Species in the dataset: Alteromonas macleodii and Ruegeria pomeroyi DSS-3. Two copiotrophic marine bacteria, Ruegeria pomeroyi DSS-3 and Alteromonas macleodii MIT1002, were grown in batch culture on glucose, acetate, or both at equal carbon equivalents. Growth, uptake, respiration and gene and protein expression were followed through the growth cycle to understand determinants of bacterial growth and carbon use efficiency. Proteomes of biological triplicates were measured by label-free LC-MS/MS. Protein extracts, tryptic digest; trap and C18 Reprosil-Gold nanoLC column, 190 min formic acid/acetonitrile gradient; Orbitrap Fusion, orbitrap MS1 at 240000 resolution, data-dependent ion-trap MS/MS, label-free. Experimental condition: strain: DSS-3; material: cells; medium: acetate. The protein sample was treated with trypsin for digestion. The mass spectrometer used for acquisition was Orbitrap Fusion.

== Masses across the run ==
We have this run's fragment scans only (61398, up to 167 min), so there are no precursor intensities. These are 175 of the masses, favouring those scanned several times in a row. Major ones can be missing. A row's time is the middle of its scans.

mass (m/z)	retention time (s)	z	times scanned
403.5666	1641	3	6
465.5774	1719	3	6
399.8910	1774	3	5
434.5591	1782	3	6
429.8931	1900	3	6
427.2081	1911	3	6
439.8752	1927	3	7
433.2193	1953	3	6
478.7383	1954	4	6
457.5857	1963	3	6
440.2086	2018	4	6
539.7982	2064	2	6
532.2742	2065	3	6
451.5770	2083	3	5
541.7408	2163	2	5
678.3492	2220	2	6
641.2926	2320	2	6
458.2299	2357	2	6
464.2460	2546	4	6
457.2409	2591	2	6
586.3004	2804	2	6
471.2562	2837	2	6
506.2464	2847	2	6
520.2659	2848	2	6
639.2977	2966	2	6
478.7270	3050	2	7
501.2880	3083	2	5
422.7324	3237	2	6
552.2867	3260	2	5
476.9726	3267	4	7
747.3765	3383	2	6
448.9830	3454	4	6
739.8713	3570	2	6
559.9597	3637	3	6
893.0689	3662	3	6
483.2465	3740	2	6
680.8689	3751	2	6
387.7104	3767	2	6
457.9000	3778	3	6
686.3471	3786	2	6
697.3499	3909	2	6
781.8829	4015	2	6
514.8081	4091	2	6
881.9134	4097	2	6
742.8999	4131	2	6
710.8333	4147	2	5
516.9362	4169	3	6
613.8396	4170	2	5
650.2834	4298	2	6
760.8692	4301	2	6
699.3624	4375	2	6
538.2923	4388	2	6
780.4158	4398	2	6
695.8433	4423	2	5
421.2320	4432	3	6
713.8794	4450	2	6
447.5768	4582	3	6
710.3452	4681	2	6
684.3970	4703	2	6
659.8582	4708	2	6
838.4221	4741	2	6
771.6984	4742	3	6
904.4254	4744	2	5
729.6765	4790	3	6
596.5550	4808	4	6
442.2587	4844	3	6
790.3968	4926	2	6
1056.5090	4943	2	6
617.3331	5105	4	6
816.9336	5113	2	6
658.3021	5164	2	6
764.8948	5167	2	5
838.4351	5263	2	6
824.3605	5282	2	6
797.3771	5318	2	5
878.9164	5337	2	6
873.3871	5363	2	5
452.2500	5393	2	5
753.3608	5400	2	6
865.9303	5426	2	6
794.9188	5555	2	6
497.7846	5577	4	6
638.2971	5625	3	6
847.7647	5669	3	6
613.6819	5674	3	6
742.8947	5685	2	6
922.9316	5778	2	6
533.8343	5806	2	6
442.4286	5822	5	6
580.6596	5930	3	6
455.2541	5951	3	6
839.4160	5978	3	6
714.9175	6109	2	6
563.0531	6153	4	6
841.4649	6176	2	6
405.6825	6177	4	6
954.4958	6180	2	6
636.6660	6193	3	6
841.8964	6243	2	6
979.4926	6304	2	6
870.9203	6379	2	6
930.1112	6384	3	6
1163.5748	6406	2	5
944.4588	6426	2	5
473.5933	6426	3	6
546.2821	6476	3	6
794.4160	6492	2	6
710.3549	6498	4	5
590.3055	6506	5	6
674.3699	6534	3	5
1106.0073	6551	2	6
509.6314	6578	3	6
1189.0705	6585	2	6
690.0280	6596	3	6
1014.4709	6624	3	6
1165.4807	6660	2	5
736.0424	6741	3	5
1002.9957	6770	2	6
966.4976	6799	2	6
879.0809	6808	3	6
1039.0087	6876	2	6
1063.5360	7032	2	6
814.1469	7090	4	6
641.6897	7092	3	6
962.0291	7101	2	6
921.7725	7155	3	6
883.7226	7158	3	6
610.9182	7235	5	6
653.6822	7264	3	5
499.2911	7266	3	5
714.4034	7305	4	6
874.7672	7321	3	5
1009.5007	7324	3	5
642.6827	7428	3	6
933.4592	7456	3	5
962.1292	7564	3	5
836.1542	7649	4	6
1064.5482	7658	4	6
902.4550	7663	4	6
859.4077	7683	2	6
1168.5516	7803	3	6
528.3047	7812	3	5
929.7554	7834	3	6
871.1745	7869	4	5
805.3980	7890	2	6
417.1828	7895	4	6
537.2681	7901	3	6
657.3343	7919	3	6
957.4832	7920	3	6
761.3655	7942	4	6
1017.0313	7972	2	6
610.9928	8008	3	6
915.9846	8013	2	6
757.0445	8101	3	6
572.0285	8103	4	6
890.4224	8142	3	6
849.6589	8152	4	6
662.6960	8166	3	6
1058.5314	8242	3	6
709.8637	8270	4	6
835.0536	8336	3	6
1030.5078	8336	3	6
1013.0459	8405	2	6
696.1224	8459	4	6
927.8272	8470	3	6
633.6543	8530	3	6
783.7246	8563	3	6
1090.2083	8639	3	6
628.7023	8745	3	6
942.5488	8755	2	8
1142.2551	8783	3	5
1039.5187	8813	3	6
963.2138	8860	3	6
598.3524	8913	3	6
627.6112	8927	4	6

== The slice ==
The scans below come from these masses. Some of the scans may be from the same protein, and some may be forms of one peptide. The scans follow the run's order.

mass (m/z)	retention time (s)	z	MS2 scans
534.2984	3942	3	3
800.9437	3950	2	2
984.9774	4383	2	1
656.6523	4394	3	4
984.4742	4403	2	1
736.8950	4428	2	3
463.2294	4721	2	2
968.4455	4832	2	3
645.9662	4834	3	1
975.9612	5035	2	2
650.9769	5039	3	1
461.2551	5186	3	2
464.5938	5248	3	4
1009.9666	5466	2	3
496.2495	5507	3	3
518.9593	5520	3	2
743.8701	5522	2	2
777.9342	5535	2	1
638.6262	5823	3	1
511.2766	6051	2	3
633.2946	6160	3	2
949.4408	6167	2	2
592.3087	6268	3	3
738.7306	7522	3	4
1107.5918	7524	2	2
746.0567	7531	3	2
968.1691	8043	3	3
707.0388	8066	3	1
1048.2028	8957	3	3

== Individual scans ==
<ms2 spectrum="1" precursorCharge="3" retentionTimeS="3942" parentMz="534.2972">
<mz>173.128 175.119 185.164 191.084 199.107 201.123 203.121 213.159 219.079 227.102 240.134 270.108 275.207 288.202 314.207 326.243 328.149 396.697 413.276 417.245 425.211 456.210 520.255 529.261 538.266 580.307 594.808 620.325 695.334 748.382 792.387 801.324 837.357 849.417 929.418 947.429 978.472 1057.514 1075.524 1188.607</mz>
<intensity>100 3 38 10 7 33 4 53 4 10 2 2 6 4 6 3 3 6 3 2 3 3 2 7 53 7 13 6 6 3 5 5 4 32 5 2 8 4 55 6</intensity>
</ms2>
Candidate: TVIVIPETQSEEKK [high]
Protein: Pyridoxal-phosphate dependent enzyme (SPO1921, Q5LS49)
Matched peaks:
a2	173.13
y9	1075.52
internal-VI	213.16
y9++	538.27
internal-VI-CO	185.16
b2	201.12
y10++	594.81
internal-PE	227.10
y8	978.47
y9-H2O++	529.26
internal-PE-CO	199.11
y2	275.21
y10	1188.61
y5	620.33
b3	314.21
y9-H2O	1057.51
internal-PETQ	456.21
internal-PET	328.15
internal-IVI	326.24
b4	413.28
y6	748.38

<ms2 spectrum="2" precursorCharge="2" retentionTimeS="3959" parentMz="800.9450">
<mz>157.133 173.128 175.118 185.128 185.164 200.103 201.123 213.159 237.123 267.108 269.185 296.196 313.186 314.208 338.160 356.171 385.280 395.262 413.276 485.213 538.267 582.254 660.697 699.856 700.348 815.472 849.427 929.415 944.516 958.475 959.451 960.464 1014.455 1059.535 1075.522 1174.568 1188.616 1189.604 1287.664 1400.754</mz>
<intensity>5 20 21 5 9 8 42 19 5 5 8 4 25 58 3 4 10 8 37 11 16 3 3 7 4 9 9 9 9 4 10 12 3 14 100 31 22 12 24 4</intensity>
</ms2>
Same neutral mass as scan 1, at another charge and at about the same time. The peaks in common include scan 1's b2, b3, b4, y9, y9++ and y10.
Candidate: TVIVIPETQSEEKK [fairly high]
Protein: Pyridoxal-phosphate dependent enzyme (SPO1921, Q5LS49)
Matched peaks:
y9	1075.52
b3	314.21
b2	201.12
b4	413.28
y11	1287.66
y10	1188.62
a2	173.13
internal-VI	213.16
y9++	538.27
y8-H2O	960.46
a4	385.28
internal-VI-CO	185.16
y7	849.43
b4-H2O	395.26
b3-H2O	296.20
y12	1400.75
Likely interfering peptide: IAQIDDEGNEVLKR/2 at m/z 800.42, with y1 175.12, b2 185.13, b3 313.19, y7 815.47, y8 944.52, y9 1059.54, y10 1174.57

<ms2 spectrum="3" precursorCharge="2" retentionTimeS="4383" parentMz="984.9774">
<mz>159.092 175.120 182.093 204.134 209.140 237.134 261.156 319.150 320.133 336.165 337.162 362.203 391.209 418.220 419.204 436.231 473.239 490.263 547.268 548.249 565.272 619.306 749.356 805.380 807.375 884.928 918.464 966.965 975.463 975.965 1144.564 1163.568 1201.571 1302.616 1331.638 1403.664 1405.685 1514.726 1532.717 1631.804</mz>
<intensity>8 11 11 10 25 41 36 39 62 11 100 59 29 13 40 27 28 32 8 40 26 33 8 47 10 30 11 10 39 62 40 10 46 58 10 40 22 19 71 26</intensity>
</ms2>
Candidate: QAHVETTGPEIWEQTGGK at M+1 [high]
Protein: Pyridoxal-phosphate dependent enzyme (SPO1921, Q5LS49)
Matched peaks:
b3	337.16
y14	1532.72
b3-NH3	320.13
precursor-NH3++	975.97
y4	362.20
y12	1302.62
y7	805.38
y11	1201.57
internal-HV	237.13
y10	1144.56
b4-NH3	419.20
b5-NH3	548.25
y13	1403.66
precursor-H2O++	975.46
b3-H2O	319.15
y3	261.16
y6	619.31
y5	490.26
y16++	884.93
y5-NH3	473.24
b4	436.23
y15	1631.80
b5	565.27
internal-HV-CO	209.14
y14-H2O	1514.73
b4-H2O	418.22
y8	918.46
b2-H2O	182.09
b11	1163.57
y2	204.13
b12-H2O	1331.64
b5-H2O	547.27
b7-H2O	749.36
W immonium	159.09

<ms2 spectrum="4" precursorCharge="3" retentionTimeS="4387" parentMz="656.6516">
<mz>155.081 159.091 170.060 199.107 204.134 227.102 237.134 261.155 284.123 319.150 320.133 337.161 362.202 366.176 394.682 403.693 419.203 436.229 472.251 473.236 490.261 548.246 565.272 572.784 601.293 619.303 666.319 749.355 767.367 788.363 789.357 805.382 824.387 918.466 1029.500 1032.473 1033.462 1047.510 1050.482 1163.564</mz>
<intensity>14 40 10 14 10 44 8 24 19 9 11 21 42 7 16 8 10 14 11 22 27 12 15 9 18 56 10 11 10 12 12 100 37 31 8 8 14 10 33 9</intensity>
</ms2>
Candidate: QAHVETTGPEIWEQTGGK [high]
Protein: Pyridoxal-phosphate dependent enzyme (SPO1921, Q5LS49)
Matched peaks:
y7	805.38
y6	619.30
internal-PE	227.10
y4	362.20
W immonium	159.09
b8	824.39
b10	1050.48
y8	918.47
y5	490.26
y3	261.16
y5-NH3	473.24
b3	337.16
internal-GPE	284.12
y11++	601.29
y7-NH3++	394.68
b5	565.27
internal-GP	155.08
b10-NH3	1033.46
internal-PE-CO	199.11
b4	436.23
y7-NH3	788.36
b5-NH3	548.25
b7-H2O	749.36
b3-NH3	320.13
y5-H2O	472.25
b4-NH3	419.20
b6	666.32
y2	204.13
y9	1047.51
b7	767.37
b11	1163.56
y10++	572.78
b3-H2O	319.15
y9-H2O	1029.50
b10-H2O	1032.47
b8-H2O++	403.69
internal-HV	237.13
internal-HVE	366.18

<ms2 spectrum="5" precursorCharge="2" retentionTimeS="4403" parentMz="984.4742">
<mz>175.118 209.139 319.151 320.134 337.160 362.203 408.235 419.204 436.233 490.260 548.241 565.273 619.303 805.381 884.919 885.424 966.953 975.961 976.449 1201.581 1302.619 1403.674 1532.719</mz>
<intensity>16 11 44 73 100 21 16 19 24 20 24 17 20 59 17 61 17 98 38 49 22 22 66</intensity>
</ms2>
Same neutral mass as scan 4, in a different charge state and at about the same time. Recurring here: scan 4's b3, b4, b5, y4, y5, y6 and y7.
Candidate: QAHVETTGPEIWEQTGGK [high]
Protein: Pyridoxal-phosphate dependent enzyme (SPO1921, Q5LS49)
Matched peaks:
b3	337.16
precursor-NH3++	975.96
b3-NH3	320.13
y14	1532.72
y7	805.38
y11	1201.58
b3-H2O	319.15
b5-NH3	548.24
b4	436.23
y13	1403.67
y12	1302.62
y4	362.20
y5	490.26
y6	619.30
b4-NH3	419.20
b5	565.27
y16++	884.92
a4	408.24

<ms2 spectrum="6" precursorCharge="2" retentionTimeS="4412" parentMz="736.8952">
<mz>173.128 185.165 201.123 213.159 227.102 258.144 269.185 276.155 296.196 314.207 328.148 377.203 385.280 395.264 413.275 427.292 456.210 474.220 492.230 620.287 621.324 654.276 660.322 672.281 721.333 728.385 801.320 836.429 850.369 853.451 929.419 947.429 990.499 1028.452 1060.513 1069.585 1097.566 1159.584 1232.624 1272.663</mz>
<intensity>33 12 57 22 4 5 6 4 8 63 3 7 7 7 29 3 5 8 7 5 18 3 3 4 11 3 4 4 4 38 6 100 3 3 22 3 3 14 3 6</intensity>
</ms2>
Against scan 1, this peptide measures about 128.09 Da lighter. The peaks in common include that scan's b2, b3 and b4. Moved by the same mass, divided by the ion's charge: that scan's y5 to 492.23 (y4 here), y6 to 620.29 (y5 here), y8 to 850.37 (y7 here), y9 to 947.43 (y8 here), y9++ to 474.22 (y8++ here).
Candidate: TVIVIPETQSEEK [high]
Protein: Pyridoxal-phosphate dependent enzyme (SPO1921, Q5LS49)
Matched peaks:
y8	947.43
b3	314.21
b2	201.12
a2	173.13
b4	413.28
internal-VI	213.16
y9	1060.51
y10	1159.58
internal-VI-CO	185.17
y6	721.33
b3-H2O	296.20
y8++	474.22
b4-H2O	395.26
y4	492.23
a4	385.28
y11	1272.66
y8-H2O	929.42
y2-H2O	258.14
internal-PETQ	456.21
y5	620.29
internal-PETQSE	672.28
internal-PE	227.10
y2	276.16
y7	850.37
internal-PET	328.15
precursor-NH3++	728.39

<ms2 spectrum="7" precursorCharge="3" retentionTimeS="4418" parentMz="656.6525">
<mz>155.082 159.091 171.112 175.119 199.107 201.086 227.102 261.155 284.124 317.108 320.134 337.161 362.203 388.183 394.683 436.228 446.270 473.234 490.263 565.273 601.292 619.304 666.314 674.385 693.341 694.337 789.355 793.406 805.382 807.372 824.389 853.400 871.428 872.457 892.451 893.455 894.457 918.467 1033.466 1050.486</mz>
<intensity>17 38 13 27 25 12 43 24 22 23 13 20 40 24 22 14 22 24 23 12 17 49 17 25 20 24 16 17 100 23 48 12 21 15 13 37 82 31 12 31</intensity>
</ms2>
The same neutral mass as scan 5, at another charge and at about the same time. Recurring here: scan 5's b3, b4, b5, y4, y5, y6 and y7.
Candidate: QAHVETTGPEIWEQTGGK [high]
Protein: Pyridoxal-phosphate dependent enzyme (SPO1921, Q5LS49)
Matched peaks:
y7	805.38
y6	619.30
b8	824.39
internal-PE	227.10
y4	362.20
W immonium	159.09
b10	1050.49
y8	918.47
internal-PE-CO	199.11
y5-NH3	473.23
y3	261.16
y5	490.26
internal-GPE	284.12
y7-NH3++	394.68
b3	337.16
y13-H2O++	693.34
internal-GP	155.08
y11++	601.29
b6	666.31
b4	436.23
b3-NH3	320.13
b5	565.27
b10-NH3	1033.47

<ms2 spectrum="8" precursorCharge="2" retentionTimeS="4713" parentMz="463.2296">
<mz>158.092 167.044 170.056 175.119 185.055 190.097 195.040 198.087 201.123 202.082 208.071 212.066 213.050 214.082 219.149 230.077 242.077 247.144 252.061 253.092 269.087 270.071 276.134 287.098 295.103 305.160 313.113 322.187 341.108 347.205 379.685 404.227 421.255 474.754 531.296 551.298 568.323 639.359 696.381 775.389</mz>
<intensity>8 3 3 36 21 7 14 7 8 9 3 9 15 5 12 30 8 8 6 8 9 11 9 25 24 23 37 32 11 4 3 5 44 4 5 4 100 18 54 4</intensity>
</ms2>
Candidate: DNGAFVFR [high]
Protein: Uncharacterized protein (SPO1263, Q5LTZ7)
Matched peaks:
y4	568.32
y6	696.38
y3	421.26
y1	175.12
y2	322.19
b2	230.08
b3	287.10
y2-NH3	305.16
y5	639.36
b2-NH3	213.05
internal-FV-CO	219.15
b3-NH3	270.07
b4-NH3	341.11
b3-H2O	269.09
b2-H2O	212.07
a2	202.08
internal-GAF	276.13
internal-FV	247.14
y1-NH3	158.09
y3-NH3	404.23
y4-NH3	551.30

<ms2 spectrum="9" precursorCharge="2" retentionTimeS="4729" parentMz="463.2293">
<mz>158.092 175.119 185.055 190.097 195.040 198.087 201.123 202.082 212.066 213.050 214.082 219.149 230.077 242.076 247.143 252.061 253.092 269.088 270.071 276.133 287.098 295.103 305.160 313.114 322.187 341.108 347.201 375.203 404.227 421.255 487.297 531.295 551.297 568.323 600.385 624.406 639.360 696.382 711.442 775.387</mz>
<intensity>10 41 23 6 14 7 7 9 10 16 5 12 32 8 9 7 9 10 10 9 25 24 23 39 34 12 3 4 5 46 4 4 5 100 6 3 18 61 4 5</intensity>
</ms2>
Same precursor as scan 8 and at about the same time. Shared peaks include that scan's b2, b3, y1, y2, y3, y4, y5 and y6.
Candidate: DNGAFVFR [high]
Protein: Uncharacterized protein (SPO1263, Q5LTZ7)
Matched peaks:
y4	568.32
y6	696.38
y3	421.26
y1	175.12
y2	322.19
b2	230.08
b3	287.10
y2-NH3	305.16
y5	639.36
b2-NH3	213.05
internal-FV-CO	219.15
b4-NH3	341.11
b2-H2O	212.07
b3-H2O	269.09
b3-NH3	270.07
y1-NH3	158.09
internal-GAF	276.13
a2	202.08
internal-FV	247.14
y4-NH3	551.30
y3-NH3	404.23
internal-GAFV	375.20

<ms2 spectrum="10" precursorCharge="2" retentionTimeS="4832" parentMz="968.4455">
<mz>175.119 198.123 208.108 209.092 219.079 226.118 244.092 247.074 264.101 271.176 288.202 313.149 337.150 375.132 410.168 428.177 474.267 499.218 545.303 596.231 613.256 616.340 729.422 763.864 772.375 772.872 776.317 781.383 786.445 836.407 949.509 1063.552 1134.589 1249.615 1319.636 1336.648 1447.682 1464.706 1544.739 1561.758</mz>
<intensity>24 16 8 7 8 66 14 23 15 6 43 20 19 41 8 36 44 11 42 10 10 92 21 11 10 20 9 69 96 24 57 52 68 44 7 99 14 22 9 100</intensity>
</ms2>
Candidate: MDQPQSDANYGIAAGELR [high]
Protein: GapR-like DNA-binding domain-containing protein (SPO1033, Q5LUM0)
Matched peaks:
y15	1561.76
y13	1336.65
y8	786.45
y6	616.34
y15++	781.38
y11	1134.59
internal-QP	226.12
y9	949.51
y10	1063.55
y4	474.27
y12	1249.62
y2	288.20
y5	545.30
b3	375.13
internal-PQSD	428.18
y16-H2O++	836.41
y1	175.12
b2	247.07
y14	1464.71
y7	729.42
y15-NH3++	772.87
internal-PQS	313.15
internal-QP-CO	198.12
internal-DQ	244.09
y14-NH3	1447.68
internal-PQSDA	499.22
internal-PQSDAN	613.26
y15-H2O++	772.38
y15-NH3	1544.74
a2	219.08
y2-NH3	271.18

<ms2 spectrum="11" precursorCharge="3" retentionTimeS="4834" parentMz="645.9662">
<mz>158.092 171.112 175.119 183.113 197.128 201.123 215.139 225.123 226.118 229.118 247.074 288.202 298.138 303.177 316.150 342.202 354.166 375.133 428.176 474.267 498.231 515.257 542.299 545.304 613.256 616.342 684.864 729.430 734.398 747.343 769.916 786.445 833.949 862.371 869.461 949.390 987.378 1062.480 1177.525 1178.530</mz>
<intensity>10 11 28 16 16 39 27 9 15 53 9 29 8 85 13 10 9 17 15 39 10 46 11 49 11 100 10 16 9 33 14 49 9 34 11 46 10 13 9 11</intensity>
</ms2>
The same neutral mass as scan 10, at another charge and at about the same time. Recurring here: scan 10's b3, y1, y2, y4, y5, y6, y7 and y8.
Candidate: MDQPQSDANYGIAAGELR [high]
Protein: GapR-like DNA-binding domain-containing protein (SPO1033, Q5LUM0)
Matched peaks:
y6	616.34
y8	786.45
y5	545.30
y4	474.27
y2	288.20
y1	175.12
b3	375.13
y7	729.43
internal-PQSD	428.18
internal-PQSDAN	613.26
b9	987.38
y1-NH3	158.09
b2	247.07

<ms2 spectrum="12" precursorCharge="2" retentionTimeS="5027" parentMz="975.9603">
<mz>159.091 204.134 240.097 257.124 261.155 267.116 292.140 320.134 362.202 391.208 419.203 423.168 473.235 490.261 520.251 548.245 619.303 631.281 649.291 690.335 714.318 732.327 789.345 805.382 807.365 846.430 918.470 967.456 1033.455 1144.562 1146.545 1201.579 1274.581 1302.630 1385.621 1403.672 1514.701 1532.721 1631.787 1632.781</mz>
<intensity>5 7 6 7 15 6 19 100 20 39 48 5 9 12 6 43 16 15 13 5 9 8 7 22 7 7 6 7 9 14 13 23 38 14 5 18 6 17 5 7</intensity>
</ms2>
Against scan 4, this peptide measures about 17.03 Da lighter. Shared peaks include scan 4's y2, y3, y4, y5, y6, y7 and y8. Moved by the same mass: that scan's b3 to 320.13, b4 to 419.20, b5 to 548.25, b6 to 649.29, b8 to 807.37.
Candidate: (pyro)-QAHVETTGPEIWEQTGGK [high]
Protein: Pyridoxal-phosphate dependent enzyme (SPO1921, Q5LS49)
Matched peaks:
b3	320.13
b4	419.20
b5	548.25
a4	391.21
y11	1201.58
y7	805.38
y4	362.20
a3	292.14
y13	1403.67
y14	1532.72
y6	619.30
b6-H2O	631.28
y3	261.16
y12	1302.63
y10	1144.56
b6	649.29
b11	1146.55
y5	490.26
y5-NH3	473.24
b10	1033.46
b7-H2O	732.33
b8-H2O	789.35
y15 M+1	1632.78
y2	204.13
b8	807.37
precursor-NH3++	967.46
a5	520.25
y8	918.47
y14-H2O	1514.70
y15	1631.79
W immonium	159.09
Likely interfering peptide: YMQQQPESDGVWMTPR/2 at m/z 976.93, with b3 423.17, y5 690.34, y7 846.43, y11 1274.58

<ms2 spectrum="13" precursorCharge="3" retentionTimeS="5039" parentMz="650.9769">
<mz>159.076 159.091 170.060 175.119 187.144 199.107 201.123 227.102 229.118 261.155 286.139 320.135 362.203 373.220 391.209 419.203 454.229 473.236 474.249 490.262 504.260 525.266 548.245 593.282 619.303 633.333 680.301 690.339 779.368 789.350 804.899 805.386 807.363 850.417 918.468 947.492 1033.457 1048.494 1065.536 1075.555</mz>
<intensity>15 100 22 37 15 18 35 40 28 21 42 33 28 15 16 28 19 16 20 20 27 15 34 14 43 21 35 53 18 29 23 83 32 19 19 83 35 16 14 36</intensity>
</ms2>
Same neutral mass as scan 12, in a different charge state and at about the same time. Shared peaks include that scan's b8, b10, y3, y4, y5, y6, y7 and y8.
Candidate: (pyro)-QAHVETTGPEIWEQTGGK [high]
Protein: Pyridoxal-phosphate dependent enzyme (SPO1921, Q5LS49)
Matched peaks:
W immonium	159.09
y7	805.39
y6	619.30
internal-PE	227.10
b10	1033.46
internal-VE-CO	201.12
b5	548.25
b3	320.14
b8	807.36
b8-H2O	789.35
internal-VE	229.12
b4	419.20
y4	362.20
y3	261.16
y5	490.26
y8	918.47
a8	779.37
internal-PE-CO	199.11
a4	391.21
y5-NH3	473.24
internal-TG	159.08

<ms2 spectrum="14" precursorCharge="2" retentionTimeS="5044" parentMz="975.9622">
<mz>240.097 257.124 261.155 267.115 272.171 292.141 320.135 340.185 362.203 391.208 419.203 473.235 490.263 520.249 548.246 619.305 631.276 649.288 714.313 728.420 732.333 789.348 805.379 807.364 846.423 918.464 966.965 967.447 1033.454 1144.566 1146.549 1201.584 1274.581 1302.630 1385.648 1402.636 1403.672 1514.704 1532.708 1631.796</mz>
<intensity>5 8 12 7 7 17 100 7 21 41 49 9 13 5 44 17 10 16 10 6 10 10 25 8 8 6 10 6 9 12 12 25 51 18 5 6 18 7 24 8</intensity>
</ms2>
The same neutral mass as scan 13, in a different charge state and at about the same time. Recurring here: that scan's b8, b10, y3, y4, y5, y6, y7 and y8.
Candidate: (pyro)-QAHVETTGPEIWEQTGGK [high]
Protein: Pyridoxal-phosphate dependent enzyme (SPO1921, Q5LS49)
Matched peaks:
b3	320.14
b4	419.20
b5	548.25
a4	391.21
y7	805.38
y11	1201.58
y14	1532.71
y4	362.20
y12	1302.63
y13	1403.67
y6	619.31
a3	292.14
b6	649.29
y5	490.26
y10	1144.57
y3	261.16
b11	1146.55
b6-H2O	631.28
b8-H2O	789.35
precursor-H2O++	966.97
b7-H2O	732.33
y5-NH3	473.24
b10	1033.45
b8	807.36
y15	1631.80
y14-H2O	1514.70
internal-PEI	340.19
precursor-NH3++	967.45
y8	918.46
a5	520.25
y13-H2O	1385.65

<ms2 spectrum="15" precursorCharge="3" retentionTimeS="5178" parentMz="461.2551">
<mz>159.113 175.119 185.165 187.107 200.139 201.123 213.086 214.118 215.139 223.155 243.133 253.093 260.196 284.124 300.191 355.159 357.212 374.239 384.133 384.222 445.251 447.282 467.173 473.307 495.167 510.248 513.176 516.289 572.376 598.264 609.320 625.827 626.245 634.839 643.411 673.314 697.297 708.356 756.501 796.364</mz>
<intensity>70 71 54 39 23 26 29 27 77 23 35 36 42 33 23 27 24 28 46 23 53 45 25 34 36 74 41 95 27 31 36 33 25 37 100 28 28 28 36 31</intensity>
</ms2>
Candidate: IEMDHIAVVNIK [high]
Protein: Uncharacterized protein (SPO1263, Q5LTZ7)
Matched peaks:
y6	643.41
a2	215.14
internal-MDH	384.13
y8++	447.28
y2	260.20
internal-EMDH	513.18
y11++	634.84
b11-H2O++	609.32
y7	756.50
b2	243.13
y4	473.31
y11-H2O++	625.83
y3	374.24
y5	572.38
y3-NH3	357.21
internal-AVVN	384.22

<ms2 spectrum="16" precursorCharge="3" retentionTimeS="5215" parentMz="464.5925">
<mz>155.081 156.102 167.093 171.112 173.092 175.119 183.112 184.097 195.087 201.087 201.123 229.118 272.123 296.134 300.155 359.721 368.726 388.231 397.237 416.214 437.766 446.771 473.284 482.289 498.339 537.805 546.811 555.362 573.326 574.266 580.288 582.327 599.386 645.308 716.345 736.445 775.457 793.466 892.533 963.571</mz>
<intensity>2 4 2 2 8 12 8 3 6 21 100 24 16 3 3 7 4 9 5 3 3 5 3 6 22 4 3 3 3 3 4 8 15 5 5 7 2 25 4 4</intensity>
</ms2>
Candidate: DLAEAVGHTPLIR [high]
Protein: Pyridoxal-phosphate dependent enzyme (SPO1921, Q5LS49)
Matched peaks:
a2	201.12
y7	793.47
b2	229.12
y4	498.34
internal-AE	201.09
internal-AEA	272.12
y5	599.39
y1	175.12
y7-H2O++	388.23
internal-AE-CO	173.09
y11++	582.33
y6-H2O++	359.72
y6	736.45
y9++	482.29
internal-GH	195.09
y7++	397.24
y8++	446.77
y9	963.57
y8	892.53
y6++	368.73
y10-H2O++	537.81
b3	300.16
y10++	546.81
y8-H2O++	437.77
y11-H2O++	573.33
internal-GHT	296.13
y9-H2O++	473.28
y7-H2O	775.46
internal-GH-CO	167.09
internal-AV	171.11

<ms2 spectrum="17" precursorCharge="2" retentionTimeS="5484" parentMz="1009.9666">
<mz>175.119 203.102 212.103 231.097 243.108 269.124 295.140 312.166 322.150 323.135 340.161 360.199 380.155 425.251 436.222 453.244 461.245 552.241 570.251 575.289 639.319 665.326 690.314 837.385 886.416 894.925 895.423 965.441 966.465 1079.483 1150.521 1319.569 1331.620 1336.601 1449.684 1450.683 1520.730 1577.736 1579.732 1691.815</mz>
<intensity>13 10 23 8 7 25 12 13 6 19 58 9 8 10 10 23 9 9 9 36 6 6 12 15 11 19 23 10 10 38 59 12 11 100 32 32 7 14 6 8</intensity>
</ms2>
Candidate: TEPNGAIWANQFDNTANR [high]
Protein: Pyridoxal-phosphate dependent enzyme (SPO1921, Q5LS49)
Matched peaks:
y11	1336.60
y10	1150.52
internal-PNGA	340.16
y9	1079.48
y5	575.29
y12 M+1	1450.68
y12	1449.68
internal-PNG	269.12
internal-PNGAI	453.24
internal-PN	212.10
y16++ M+1	895.42
y16++	894.93
y7	837.39
y14	1577.74
y1	175.12
y11-NH3	1319.57
y6	690.31
y16-NH3++	886.42
y8	965.44
a2	203.10
y3	360.20
b6-H2O	552.24
b6	570.25
y4	461.25
b2	231.10
y13	1520.73
internal-NQ	243.11
b7-H2O	665.33

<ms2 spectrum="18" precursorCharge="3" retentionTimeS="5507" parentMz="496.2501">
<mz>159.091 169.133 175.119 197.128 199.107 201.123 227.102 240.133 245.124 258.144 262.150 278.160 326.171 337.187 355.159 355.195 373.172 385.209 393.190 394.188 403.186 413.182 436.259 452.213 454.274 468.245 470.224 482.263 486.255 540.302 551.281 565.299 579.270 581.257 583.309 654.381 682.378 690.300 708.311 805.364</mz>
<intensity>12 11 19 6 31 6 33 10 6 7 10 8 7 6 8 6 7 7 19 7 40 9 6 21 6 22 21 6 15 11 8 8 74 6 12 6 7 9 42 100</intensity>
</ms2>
Candidate: EKDLPVPEWMSR [high]
Protein: Pyridoxal-phosphate dependent enzyme (SPO1921, Q5LS49)
Matched peaks:
y6	805.36
y4	579.27
y5	708.31
y6++	403.19
internal-PE	227.10
internal-PE-CO	199.11
b4-H2O	468.25
y3	393.19
y1	175.12
b4	486.26
b5	583.31
W immonium	159.09
internal-PV-CO	169.13
b2-H2O	240.13
y2	262.15
y5-H2O	690.30
internal-PEW	413.18
b5-H2O	565.30
b3-H2O	355.16
b2	258.14
b3	373.17
internal-DLP	326.17
b6	682.38
y2-NH3	245.12
a6	654.38
internal-PV	197.13

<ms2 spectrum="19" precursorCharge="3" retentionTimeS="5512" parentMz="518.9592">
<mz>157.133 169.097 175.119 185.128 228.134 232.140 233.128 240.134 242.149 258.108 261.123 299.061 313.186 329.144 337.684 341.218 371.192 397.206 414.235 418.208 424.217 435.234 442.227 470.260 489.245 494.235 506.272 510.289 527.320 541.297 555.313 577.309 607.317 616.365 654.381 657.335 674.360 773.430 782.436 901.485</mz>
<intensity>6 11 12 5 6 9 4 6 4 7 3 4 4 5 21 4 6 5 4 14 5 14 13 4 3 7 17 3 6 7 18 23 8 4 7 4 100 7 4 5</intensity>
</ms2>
Candidate: LAGAELVQVPAAPYR [high]
Protein: Pyridoxal-phosphate dependent enzyme (SPO1921, Q5LS49)
Matched peaks:
y6	674.36
y5	577.31
y6++	337.68
b6	555.31
y4	506.27
y3-NH3	418.21
y3	435.23
b5	442.23
y1	175.12
internal-PA	169.10
y7	773.43
b7	654.38
internal-GAE	258.11
a6	527.32
internal-PAA	240.13
internal-GAEL	371.19
internal-VQ	228.13
a2	157.13
y8	901.49
b2	185.13
b5-H2O	424.22
internal-AGAE	329.14
y6-NH3	657.34
b3	242.15
b8	782.44
a5	414.24
internal-LVQ	341.22
internal-PY-CO	233.13
b4	313.19
internal-ELVQ	470.26
y4-NH3	489.25
internal-PY	261.12

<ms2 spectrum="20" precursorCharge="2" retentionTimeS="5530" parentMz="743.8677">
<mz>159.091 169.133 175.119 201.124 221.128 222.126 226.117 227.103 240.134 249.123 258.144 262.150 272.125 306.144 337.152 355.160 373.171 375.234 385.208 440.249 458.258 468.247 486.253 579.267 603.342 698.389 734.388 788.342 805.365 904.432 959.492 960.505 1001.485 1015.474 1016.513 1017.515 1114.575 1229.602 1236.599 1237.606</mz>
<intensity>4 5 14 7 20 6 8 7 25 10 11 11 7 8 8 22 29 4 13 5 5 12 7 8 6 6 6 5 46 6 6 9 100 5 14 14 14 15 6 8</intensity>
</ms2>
The same neutral mass as scan 18, in a different charge state and at about the same time. Shared peaks include that scan's b2, b3, b4, y1, y2, y4 and y6.
Candidate: EKDLPVPEWMSR [high]
Protein: Pyridoxal-phosphate dependent enzyme (SPO1921, Q5LS49)
Matched peaks:
y8	1001.49
y6	805.37
b3	373.17
b2-H2O	240.13
b3-H2O	355.16
y10	1229.60
y9	1114.58
y1	175.12
b4-H2O	468.25
b2	258.14
y2	262.15
y4	579.27
internal-PE	227.10
b4	486.25
y7	904.43
y6-NH3	788.34
a4	458.26
W immonium	159.09
Likely interfering peptide: TFGYGPQMVEISR/2 at m/z 742.86, with b2 249.12, b3 306.14, y3 375.23, y5 603.34, y6 734.39, y8 959.49, y9 1016.51, y11 1236.60

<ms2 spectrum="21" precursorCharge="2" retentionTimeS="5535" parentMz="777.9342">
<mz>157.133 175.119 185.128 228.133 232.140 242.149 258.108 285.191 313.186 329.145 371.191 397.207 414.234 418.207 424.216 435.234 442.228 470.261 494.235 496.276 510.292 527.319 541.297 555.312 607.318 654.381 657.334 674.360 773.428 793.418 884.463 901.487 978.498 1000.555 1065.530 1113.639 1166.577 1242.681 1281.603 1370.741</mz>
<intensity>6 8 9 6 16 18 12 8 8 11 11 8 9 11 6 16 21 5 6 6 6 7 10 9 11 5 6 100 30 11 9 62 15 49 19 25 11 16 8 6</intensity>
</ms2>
The same neutral mass as scan 19, at another charge and at about the same time. Recurring here: scan 19's b5, b6, b7, y1, y3, y6, y7 and y8.
Candidate: LAGAELVQVPAAPYR [high]
Protein: Pyridoxal-phosphate dependent enzyme (SPO1921, Q5LS49)
Matched peaks:
y6	674.36
y8	901.49
y9	1000.56
y7	773.43
y10	1113.64
b5	442.23
b3	242.15
y3	435.23
y11	1242.68
internal-GAE	258.11
internal-AGAE	329.15
internal-GAEL	371.19
y3-NH3	418.21
b6	555.31
y8-NH3	884.46
a5	414.23
b2	185.13
a4	285.19
y1	175.12
b4	313.19
a6	527.32
y13	1370.74
b5-H2O	424.22
y6-NH3	657.33
a2	157.13
internal-VQ	228.13
internal-ELVQ	470.26
b7	654.38
Likely interfering peptide: AGFDTSGQSVLFDGR/2 at m/z 778.87, with y2 232.14, y4 494.24, y5 607.32, y7 793.42, y9 978.50, y10 1065.53, y11 1166.58, y12 1281.60

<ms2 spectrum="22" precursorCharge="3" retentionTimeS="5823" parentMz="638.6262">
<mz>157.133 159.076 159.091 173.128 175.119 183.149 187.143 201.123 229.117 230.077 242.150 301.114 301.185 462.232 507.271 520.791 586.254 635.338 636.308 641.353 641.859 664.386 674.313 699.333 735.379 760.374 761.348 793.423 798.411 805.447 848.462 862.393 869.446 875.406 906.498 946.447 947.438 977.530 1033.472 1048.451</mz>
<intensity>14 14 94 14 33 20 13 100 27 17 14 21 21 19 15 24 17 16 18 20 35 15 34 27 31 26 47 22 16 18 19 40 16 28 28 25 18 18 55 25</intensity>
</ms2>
Candidate: DKDDIAEEEAVLEM(ox)YK [fairly high]
Protein: GapR-like DNA-binding domain-containing protein (SPO1033, Q5LUM0)
Matched peaks:
y5	699.33
y7-CH4SO	805.45
y4	586.25
y6	798.41
y5-CH4SO	635.34
y7	869.45

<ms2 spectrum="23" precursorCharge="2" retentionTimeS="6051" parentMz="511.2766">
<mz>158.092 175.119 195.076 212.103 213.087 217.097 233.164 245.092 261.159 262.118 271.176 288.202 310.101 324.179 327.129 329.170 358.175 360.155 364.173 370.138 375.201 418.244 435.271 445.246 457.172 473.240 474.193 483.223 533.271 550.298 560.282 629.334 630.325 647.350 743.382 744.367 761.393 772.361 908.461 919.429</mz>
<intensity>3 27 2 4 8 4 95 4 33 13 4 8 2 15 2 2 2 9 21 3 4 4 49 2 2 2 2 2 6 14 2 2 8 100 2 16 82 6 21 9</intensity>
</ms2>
Candidate: LFNPDFLR [high]
Protein: Pyridoxal-phosphate dependent enzyme (SPO1921, Q5LS49)
Matched peaks:
y5	647.35
a2	233.16
y6	761.39
y3	435.27
b2	261.16
y1	175.12
y7	908.46
y6-NH3	744.37
y5++	324.18
y4	550.30
internal-FN	262.12
internal-PDF	360.16
y2	288.20
y5-NH3	630.33
internal-PD	213.09
y4-NH3	533.27
b3	375.20
y2-NH3	271.18
internal-NP	212.10
y3-NH3	418.24
y1-NH3	158.09
y6-H2O	743.38
internal-PDFL	473.24
y5-H2O	629.33
b3-NH3	358.18
internal-NPD	327.13

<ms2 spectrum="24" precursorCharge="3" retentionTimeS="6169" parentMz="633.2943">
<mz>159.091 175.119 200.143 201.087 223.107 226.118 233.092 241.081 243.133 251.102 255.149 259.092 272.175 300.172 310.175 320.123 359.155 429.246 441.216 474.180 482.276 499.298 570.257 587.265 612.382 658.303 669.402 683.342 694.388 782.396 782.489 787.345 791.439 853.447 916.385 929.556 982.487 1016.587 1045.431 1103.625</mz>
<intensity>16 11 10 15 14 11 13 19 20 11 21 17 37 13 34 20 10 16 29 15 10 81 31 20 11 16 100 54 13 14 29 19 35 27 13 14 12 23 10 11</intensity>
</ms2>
Relative to scan 22, the neutral mass is about 16.00 Da lighter. Shifted by that mass: that scan's y4 to 570.26, y5 to 683.34, y7 to 853.45.
Candidate: DKDDIAEEEAVLEMYK [high]
Protein: GapR-like DNA-binding domain-containing protein (SPO1033, Q5LUM0)
Matched peaks:
y5	683.34
y2	310.18
y4	570.26
y3	441.22
y7	853.45
b5	587.27
b7	787.35
b6	658.30
b4	474.18
b8	916.39
y8	982.49
b2-H2O	226.12
b9	1045.43
b3	359.16

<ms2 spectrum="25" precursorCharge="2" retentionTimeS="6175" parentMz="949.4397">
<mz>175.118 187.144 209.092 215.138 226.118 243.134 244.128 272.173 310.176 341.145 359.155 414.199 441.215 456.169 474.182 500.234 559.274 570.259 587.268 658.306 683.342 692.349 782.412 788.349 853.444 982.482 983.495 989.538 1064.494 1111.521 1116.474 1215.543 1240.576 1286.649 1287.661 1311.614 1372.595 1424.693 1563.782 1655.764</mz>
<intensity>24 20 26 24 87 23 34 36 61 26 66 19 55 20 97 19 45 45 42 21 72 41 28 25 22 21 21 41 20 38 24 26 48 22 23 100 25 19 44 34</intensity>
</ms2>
The same neutral mass as scan 24, at another charge and at about the same time. The peaks in common include that scan's b5, b6, y2, y3, y4, y5, y7 and y8.
Candidate: DKDDIAEEEAVLEMYK [high]
Protein: GapR-like DNA-binding domain-containing protein (SPO1033, Q5LUM0)
Matched peaks:
y11	1311.61
b4	474.18
b2-H2O	226.12
y5	683.34
b3	359.16
y2	310.18
y3	441.22
y10	1240.58
y4	570.26
a5	559.27
b5	587.27
y9	1111.52
b2	244.13
y6	782.41
b11	1215.54
b3-H2O	341.15
b10	1116.47
internal-LE-CO	215.14
internal-LE	243.13
y7	853.44
y8	982.48
b6	658.31
b4-H2O	456.17
y12	1424.69

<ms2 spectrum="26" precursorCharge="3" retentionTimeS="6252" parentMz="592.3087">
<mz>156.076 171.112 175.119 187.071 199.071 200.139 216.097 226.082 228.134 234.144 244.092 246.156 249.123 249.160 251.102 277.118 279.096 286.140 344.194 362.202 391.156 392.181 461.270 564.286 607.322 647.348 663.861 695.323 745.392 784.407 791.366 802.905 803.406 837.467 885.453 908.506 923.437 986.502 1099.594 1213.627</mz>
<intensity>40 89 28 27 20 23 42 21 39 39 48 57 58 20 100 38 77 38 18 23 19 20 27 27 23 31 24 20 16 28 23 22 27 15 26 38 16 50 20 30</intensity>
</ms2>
Candidate: AVDYLNLTTHWVQSK [high]
Protein: Uncharacterized protein (SPO1263, Q5LTZ7)
Matched peaks:
b2	171.11
y8	986.50
y2	234.14
b3	286.14
y5	647.35
y10	1213.63
y6	784.41
y4	461.27
y13++ M+1	803.41
y7	885.45
y11++	663.86
y10++	607.32
y3	362.20
y13++	802.91
internal-DYL	392.18
y9	1099.59
y3-H2O	344.19
y12++	745.39

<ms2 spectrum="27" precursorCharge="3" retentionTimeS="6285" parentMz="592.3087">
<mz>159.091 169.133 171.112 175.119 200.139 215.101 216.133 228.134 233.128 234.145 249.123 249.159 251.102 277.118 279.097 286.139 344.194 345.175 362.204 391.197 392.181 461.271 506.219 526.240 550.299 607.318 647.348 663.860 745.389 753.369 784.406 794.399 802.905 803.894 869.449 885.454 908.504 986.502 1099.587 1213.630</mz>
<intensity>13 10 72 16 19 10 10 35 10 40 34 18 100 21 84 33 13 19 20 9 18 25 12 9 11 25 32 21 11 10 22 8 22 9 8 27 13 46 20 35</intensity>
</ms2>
Same precursor as scan 26. Shared peaks include scan 26's y7, y8, y9, y10, y10++, y11++, y12++ and y13++.
Candidate: AVDYLNLTTHWVQSK [high]
Protein: Uncharacterized protein (SPO1263, Q5LTZ7)
Matched peaks:
internal-DY-CO	251.10
internal-DY	279.10
b2	171.11
y8	986.50
y2	234.15
internal-LN	228.13
y10	1213.63
b3	286.14
y5	647.35
y7	885.45
y10++	607.32
y4	461.27
y13++	802.91
y6	784.41
y11++	663.86
y9	1099.59
y3	362.20
internal-LN-CO	200.14
y3-NH3	345.18
internal-DYL	392.18
y3-H2O	344.19
W immonium	159.09
y9++	550.30
y12++	745.39
y2-H2O	216.13
internal-VD	215.10
internal-YLN	391.20
internal-TTHW	526.24
y13-NH3++	794.40

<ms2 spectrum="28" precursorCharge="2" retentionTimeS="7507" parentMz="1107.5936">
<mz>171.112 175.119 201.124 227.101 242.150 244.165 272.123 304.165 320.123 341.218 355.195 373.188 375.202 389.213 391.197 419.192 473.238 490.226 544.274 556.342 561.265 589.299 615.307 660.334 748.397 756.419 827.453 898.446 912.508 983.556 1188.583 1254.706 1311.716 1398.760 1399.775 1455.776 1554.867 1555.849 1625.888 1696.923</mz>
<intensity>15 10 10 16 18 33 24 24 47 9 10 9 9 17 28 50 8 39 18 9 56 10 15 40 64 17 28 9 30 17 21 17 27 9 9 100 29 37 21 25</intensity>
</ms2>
Candidate: VDGFVAAVGSGGTLAGVAEALQPK [high]
Protein: Pyridoxal-phosphate dependent enzyme (SPO1921, Q5LS49)
Matched peaks:
y16	1455.78
b4	419.19
internal-DGF	320.12
b7	660.33
y2	244.17
y9	912.51
y17	1554.87
a4	391.20
y14	1311.72
y19	1696.92
b3	272.12
internal-GFV	304.17
y18	1625.89
internal-LQ	242.15
y7	756.42
y13	1254.71
y10	983.56
internal-VA	171.11
y3-NH3	355.20
b6	589.30
internal-GFVA	375.20
y5	556.34
y15 M+1	1399.78
y15	1398.76
internal-VAAV	341.22

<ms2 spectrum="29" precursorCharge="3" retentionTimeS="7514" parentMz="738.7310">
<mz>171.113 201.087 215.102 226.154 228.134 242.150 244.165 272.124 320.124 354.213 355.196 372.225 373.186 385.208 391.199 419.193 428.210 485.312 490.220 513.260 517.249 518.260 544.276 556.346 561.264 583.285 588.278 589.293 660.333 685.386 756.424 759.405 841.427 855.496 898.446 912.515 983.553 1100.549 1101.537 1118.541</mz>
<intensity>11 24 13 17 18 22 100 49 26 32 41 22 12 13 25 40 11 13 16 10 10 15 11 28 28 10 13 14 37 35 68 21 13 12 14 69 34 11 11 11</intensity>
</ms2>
Same neutral mass as scan 28, at another charge and at about the same time. The peaks in common include scan 28's b4, b6, b7, y2, y5, y7, y9 and y10.
Candidate: VDGFVAAVGSGGTLAGVAEALQPK [high]
Protein: Pyridoxal-phosphate dependent enzyme (SPO1921, Q5LS49)
Matched peaks:
y2	244.17
y9	912.52
y7	756.42
b3	272.12
y3-NH3	355.20
b4	419.19
b7	660.33
y6	685.39
y10	983.55
y3-H2O	354.21
y5	556.35
internal-DGF	320.12
a4	391.20
internal-AE	201.09
internal-LQ	242.15
y3	372.23
b8	759.41
internal-AVG	228.13
y2-H2O	226.15
b5	518.26
b6	589.29
y4	485.31
b2	215.10
internal-AEAL	385.21
y8	855.50
internal-VA	171.11
b13	1118.54

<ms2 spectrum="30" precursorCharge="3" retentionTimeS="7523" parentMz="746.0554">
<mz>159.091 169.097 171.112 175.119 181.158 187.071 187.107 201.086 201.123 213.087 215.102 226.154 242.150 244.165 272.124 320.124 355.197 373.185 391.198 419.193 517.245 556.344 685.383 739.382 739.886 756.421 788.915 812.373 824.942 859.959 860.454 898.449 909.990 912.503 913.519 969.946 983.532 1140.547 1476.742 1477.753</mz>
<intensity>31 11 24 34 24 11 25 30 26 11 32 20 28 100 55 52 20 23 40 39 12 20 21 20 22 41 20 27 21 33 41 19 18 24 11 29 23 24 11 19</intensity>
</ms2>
Candidate: no confident match

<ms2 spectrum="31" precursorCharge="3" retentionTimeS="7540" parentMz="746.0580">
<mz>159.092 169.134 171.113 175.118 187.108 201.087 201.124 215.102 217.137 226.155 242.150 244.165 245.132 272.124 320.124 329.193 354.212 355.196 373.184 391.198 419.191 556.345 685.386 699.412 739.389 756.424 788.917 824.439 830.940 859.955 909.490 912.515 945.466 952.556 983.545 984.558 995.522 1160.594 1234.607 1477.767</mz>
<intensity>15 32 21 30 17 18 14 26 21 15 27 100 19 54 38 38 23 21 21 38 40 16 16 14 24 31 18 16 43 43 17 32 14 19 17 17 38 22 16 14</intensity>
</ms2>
Candidate: not identified

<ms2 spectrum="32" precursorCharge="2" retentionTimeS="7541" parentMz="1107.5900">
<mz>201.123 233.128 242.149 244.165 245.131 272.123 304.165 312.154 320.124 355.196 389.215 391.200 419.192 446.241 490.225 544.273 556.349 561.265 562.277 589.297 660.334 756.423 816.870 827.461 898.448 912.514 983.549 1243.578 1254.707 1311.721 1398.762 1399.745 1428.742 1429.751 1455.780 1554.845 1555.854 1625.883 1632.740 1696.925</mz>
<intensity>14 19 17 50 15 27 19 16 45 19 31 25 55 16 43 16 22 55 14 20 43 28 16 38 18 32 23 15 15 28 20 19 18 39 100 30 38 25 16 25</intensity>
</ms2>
The same neutral mass as scan 29, in a different charge state and at about the same time. Recurring here: that scan's b4, b6, b7, y2, y5, y7, y9 and y10.
Candidate: VDGFVAAVGSGGTLAGVAEALQPK [high]
Protein: Pyridoxal-phosphate dependent enzyme (SPO1921, Q5LS49)
Matched peaks:
y16	1455.78
b4	419.19
y2	244.17
internal-DGF	320.12
b7	660.33
y17 M+1	1555.85
y9	912.51
y17	1554.85
y7	756.42
y14	1311.72
b3	272.12
y19	1696.93
y18	1625.88
a4	391.20
y10	983.55
y5	556.35
y15	1398.76
b6	589.30
y3-NH3	355.20
internal-GFV	304.17
internal-LQ	242.15
y13	1254.71
Likely interfering peptide: DITLQSENGMLGMGPFPYEGDEDPDLINAGK/3 at m/z 1108.50, with y4 389.22, y8 827.46, y12 1243.58, y15 1632.74

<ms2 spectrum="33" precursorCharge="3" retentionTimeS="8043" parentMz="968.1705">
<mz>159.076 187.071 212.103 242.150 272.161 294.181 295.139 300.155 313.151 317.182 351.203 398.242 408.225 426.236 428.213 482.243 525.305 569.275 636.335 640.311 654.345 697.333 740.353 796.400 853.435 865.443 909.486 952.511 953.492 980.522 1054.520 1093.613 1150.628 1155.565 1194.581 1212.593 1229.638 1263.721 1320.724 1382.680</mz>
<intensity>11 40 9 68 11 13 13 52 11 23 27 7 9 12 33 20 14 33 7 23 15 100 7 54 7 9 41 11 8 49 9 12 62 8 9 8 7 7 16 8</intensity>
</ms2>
Candidate: GELQPGGTIVEGTAGNTGIGLALVGASMGFK [high]
Protein: Pyridoxal-phosphate dependent enzyme (SPO1921, Q5LS49)
Matched peaks:
y7	697.33
internal-LQ	242.15
y12	1150.63
y8	796.40
b3	300.16
y10	980.52
y9	909.49
b2	187.07
y5	569.28
b4	428.21
y3	351.20
y6	640.31
y4	482.24
y14	1320.72
internal-PGGTIV	525.31
y2	294.18
internal-PGGTI	426.24
y11	1093.61
a3	272.16
internal-PGGT	313.15
b10	952.51
a2	159.08
internal-PGG	212.10
b9	853.44
y13	1263.72
y27-NH3++	1229.64
b8	740.35

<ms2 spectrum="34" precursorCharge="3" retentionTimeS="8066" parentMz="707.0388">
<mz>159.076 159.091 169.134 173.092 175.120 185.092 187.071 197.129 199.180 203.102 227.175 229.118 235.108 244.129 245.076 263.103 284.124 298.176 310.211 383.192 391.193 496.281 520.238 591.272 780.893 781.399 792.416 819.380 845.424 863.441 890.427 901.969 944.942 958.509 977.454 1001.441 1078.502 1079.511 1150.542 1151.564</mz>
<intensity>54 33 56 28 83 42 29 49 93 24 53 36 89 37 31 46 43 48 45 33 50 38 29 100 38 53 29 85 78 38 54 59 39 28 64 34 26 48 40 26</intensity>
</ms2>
Candidate: TTLIEAMINQELGEPFRR at M+1 [fairly high]
Protein: Sulfoacetaldehyde acetyltransferase (xsc, Q5LMK2)
Matched peaks:
y1	175.12
y14++	845.42
y15++	901.97
y13++ M+1	781.40
b3-H2O	298.18
internal-GEP	284.12
b2-H2O	185.09
y13++	780.89
y16++	958.51
b2	203.10

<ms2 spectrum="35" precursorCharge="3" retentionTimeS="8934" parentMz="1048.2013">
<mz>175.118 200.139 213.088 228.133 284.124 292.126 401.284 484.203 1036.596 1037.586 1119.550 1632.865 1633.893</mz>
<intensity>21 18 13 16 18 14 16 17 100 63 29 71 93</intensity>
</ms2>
Candidate: NLEGFKPDFAYQVPDAEALPYIFDLLR at M+1 [low]
Protein: Pyridoxal-phosphate dependent enzyme (SPO1921, Q5LS49), if the peptide is right
Matched peaks:
y8	1036.60
y14	1632.87
b10	1119.55
y1	175.12
internal-PDA	284.12
a2	200.14
internal-PDAEA	484.20
b2	228.13
y3	401.28
internal-PD	213.09

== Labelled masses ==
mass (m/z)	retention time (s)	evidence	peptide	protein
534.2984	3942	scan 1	TVIVIPETQSEEKK	Pyridoxal-phosphate dependent enzyme (Q5LS49)
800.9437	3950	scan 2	TVIVIPETQSEEKK	Pyridoxal-phosphate dependent enzyme (Q5LS49)
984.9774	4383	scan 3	QAHVETTGPEIWEQTGGK at M+1	Pyridoxal-phosphate dependent enzyme (Q5LS49)
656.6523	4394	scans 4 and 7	QAHVETTGPEIWEQTGGK	Pyridoxal-phosphate dependent enzyme (Q5LS49)
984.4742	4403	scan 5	QAHVETTGPEIWEQTGGK	Pyridoxal-phosphate dependent enzyme (Q5LS49)
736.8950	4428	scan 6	TVIVIPETQSEEK	Pyridoxal-phosphate dependent enzyme (Q5LS49)
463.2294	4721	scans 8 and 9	DNGAFVFR	Uncharacterized protein (Q5LTZ7)
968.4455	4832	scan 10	MDQPQSDANYGIAAGELR	GapR-like DNA-binding domain-containing protein (Q5LUM0)
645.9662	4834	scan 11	MDQPQSDANYGIAAGELR	GapR-like DNA-binding domain-containing protein (Q5LUM0)
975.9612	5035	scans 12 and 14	(pyro)-QAHVETTGPEIWEQTGGK	Pyridoxal-phosphate dependent enzyme (Q5LS49)
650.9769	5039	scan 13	(pyro)-QAHVETTGPEIWEQTGGK	Pyridoxal-phosphate dependent enzyme (Q5LS49)
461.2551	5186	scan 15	IEMDHIAVVNIK	Uncharacterized protein (Q5LTZ7)
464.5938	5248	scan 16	DLAEAVGHTPLIR	Pyridoxal-phosphate dependent enzyme (Q5LS49)
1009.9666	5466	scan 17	TEPNGAIWANQFDNTANR	Pyridoxal-phosphate dependent enzyme (Q5LS49)
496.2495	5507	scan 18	EKDLPVPEWMSR	Pyridoxal-phosphate dependent enzyme (Q5LS49)
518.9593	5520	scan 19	LAGAELVQVPAAPYR	Pyridoxal-phosphate dependent enzyme (Q5LS49)
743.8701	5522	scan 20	EKDLPVPEWMSR	Pyridoxal-phosphate dependent enzyme (Q5LS49)
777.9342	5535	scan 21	LAGAELVQVPAAPYR	Pyridoxal-phosphate dependent enzyme (Q5LS49)
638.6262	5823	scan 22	DKDDIAEEEAVLEM(ox)YK	GapR-like DNA-binding domain-containing protein (Q5LUM0)
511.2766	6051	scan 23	LFNPDFLR	Pyridoxal-phosphate dependent enzyme (Q5LS49)
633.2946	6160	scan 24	DKDDIAEEEAVLEMYK	GapR-like DNA-binding domain-containing protein (Q5LUM0)
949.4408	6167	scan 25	DKDDIAEEEAVLEMYK	GapR-like DNA-binding domain-containing protein (Q5LUM0)
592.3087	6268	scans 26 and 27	AVDYLNLTTHWVQSK	Uncharacterized protein (Q5LTZ7)
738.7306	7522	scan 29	VDGFVAAVGSGGTLAGVAEALQPK	Pyridoxal-phosphate dependent enzyme (Q5LS49)
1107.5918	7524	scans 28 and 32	VDGFVAAVGSGGTLAGVAEALQPK	Pyridoxal-phosphate dependent enzyme (Q5LS49)
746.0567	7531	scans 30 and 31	unassigned	-
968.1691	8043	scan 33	GELQPGGTIVEGTAGNTGIGLALVGASMGFK	Pyridoxal-phosphate dependent enzyme (Q5LS49)
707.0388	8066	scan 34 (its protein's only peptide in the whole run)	TTLIEAMINQELGEPFRR at M+1	xsc (rests on one peptide)
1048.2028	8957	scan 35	NLEGFKPDFAYQVPDAEALPYIFDLLR at M+1 (uncertain)	Pyridoxal-phosphate dependent enzyme (Q5LS49), if the peptide is right

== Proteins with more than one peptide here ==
- Scans 1, 2, 3, 4, 5, 6, 7, 12, 13, 14, 16, 17, 18, 19, 20, 21, 23, 28, 29, 32 and 33: 10 peptides of Pyridoxal-phosphate dependent enzyme (SPO1921, Q5LS49). These scans cover residues 6-18, 59-103, 108-122, 141-200 and 313-332 of its 344 residues. Scan 35 may belong here too.
- Scans 8, 9, 15, 26 and 27: 3 peptides of Uncharacterized protein (SPO1263, Q5LTZ7). These scans cover residues 14-21, 31-42 and 84-98 of its 133 residues.
- Scans 10, 11, 22, 24 and 25: 2 peptides of GapR-like DNA-binding domain-containing protein (SPO1033, Q5LUM0). These scans cover residues 1-18 and 65-80 of its 86 residues.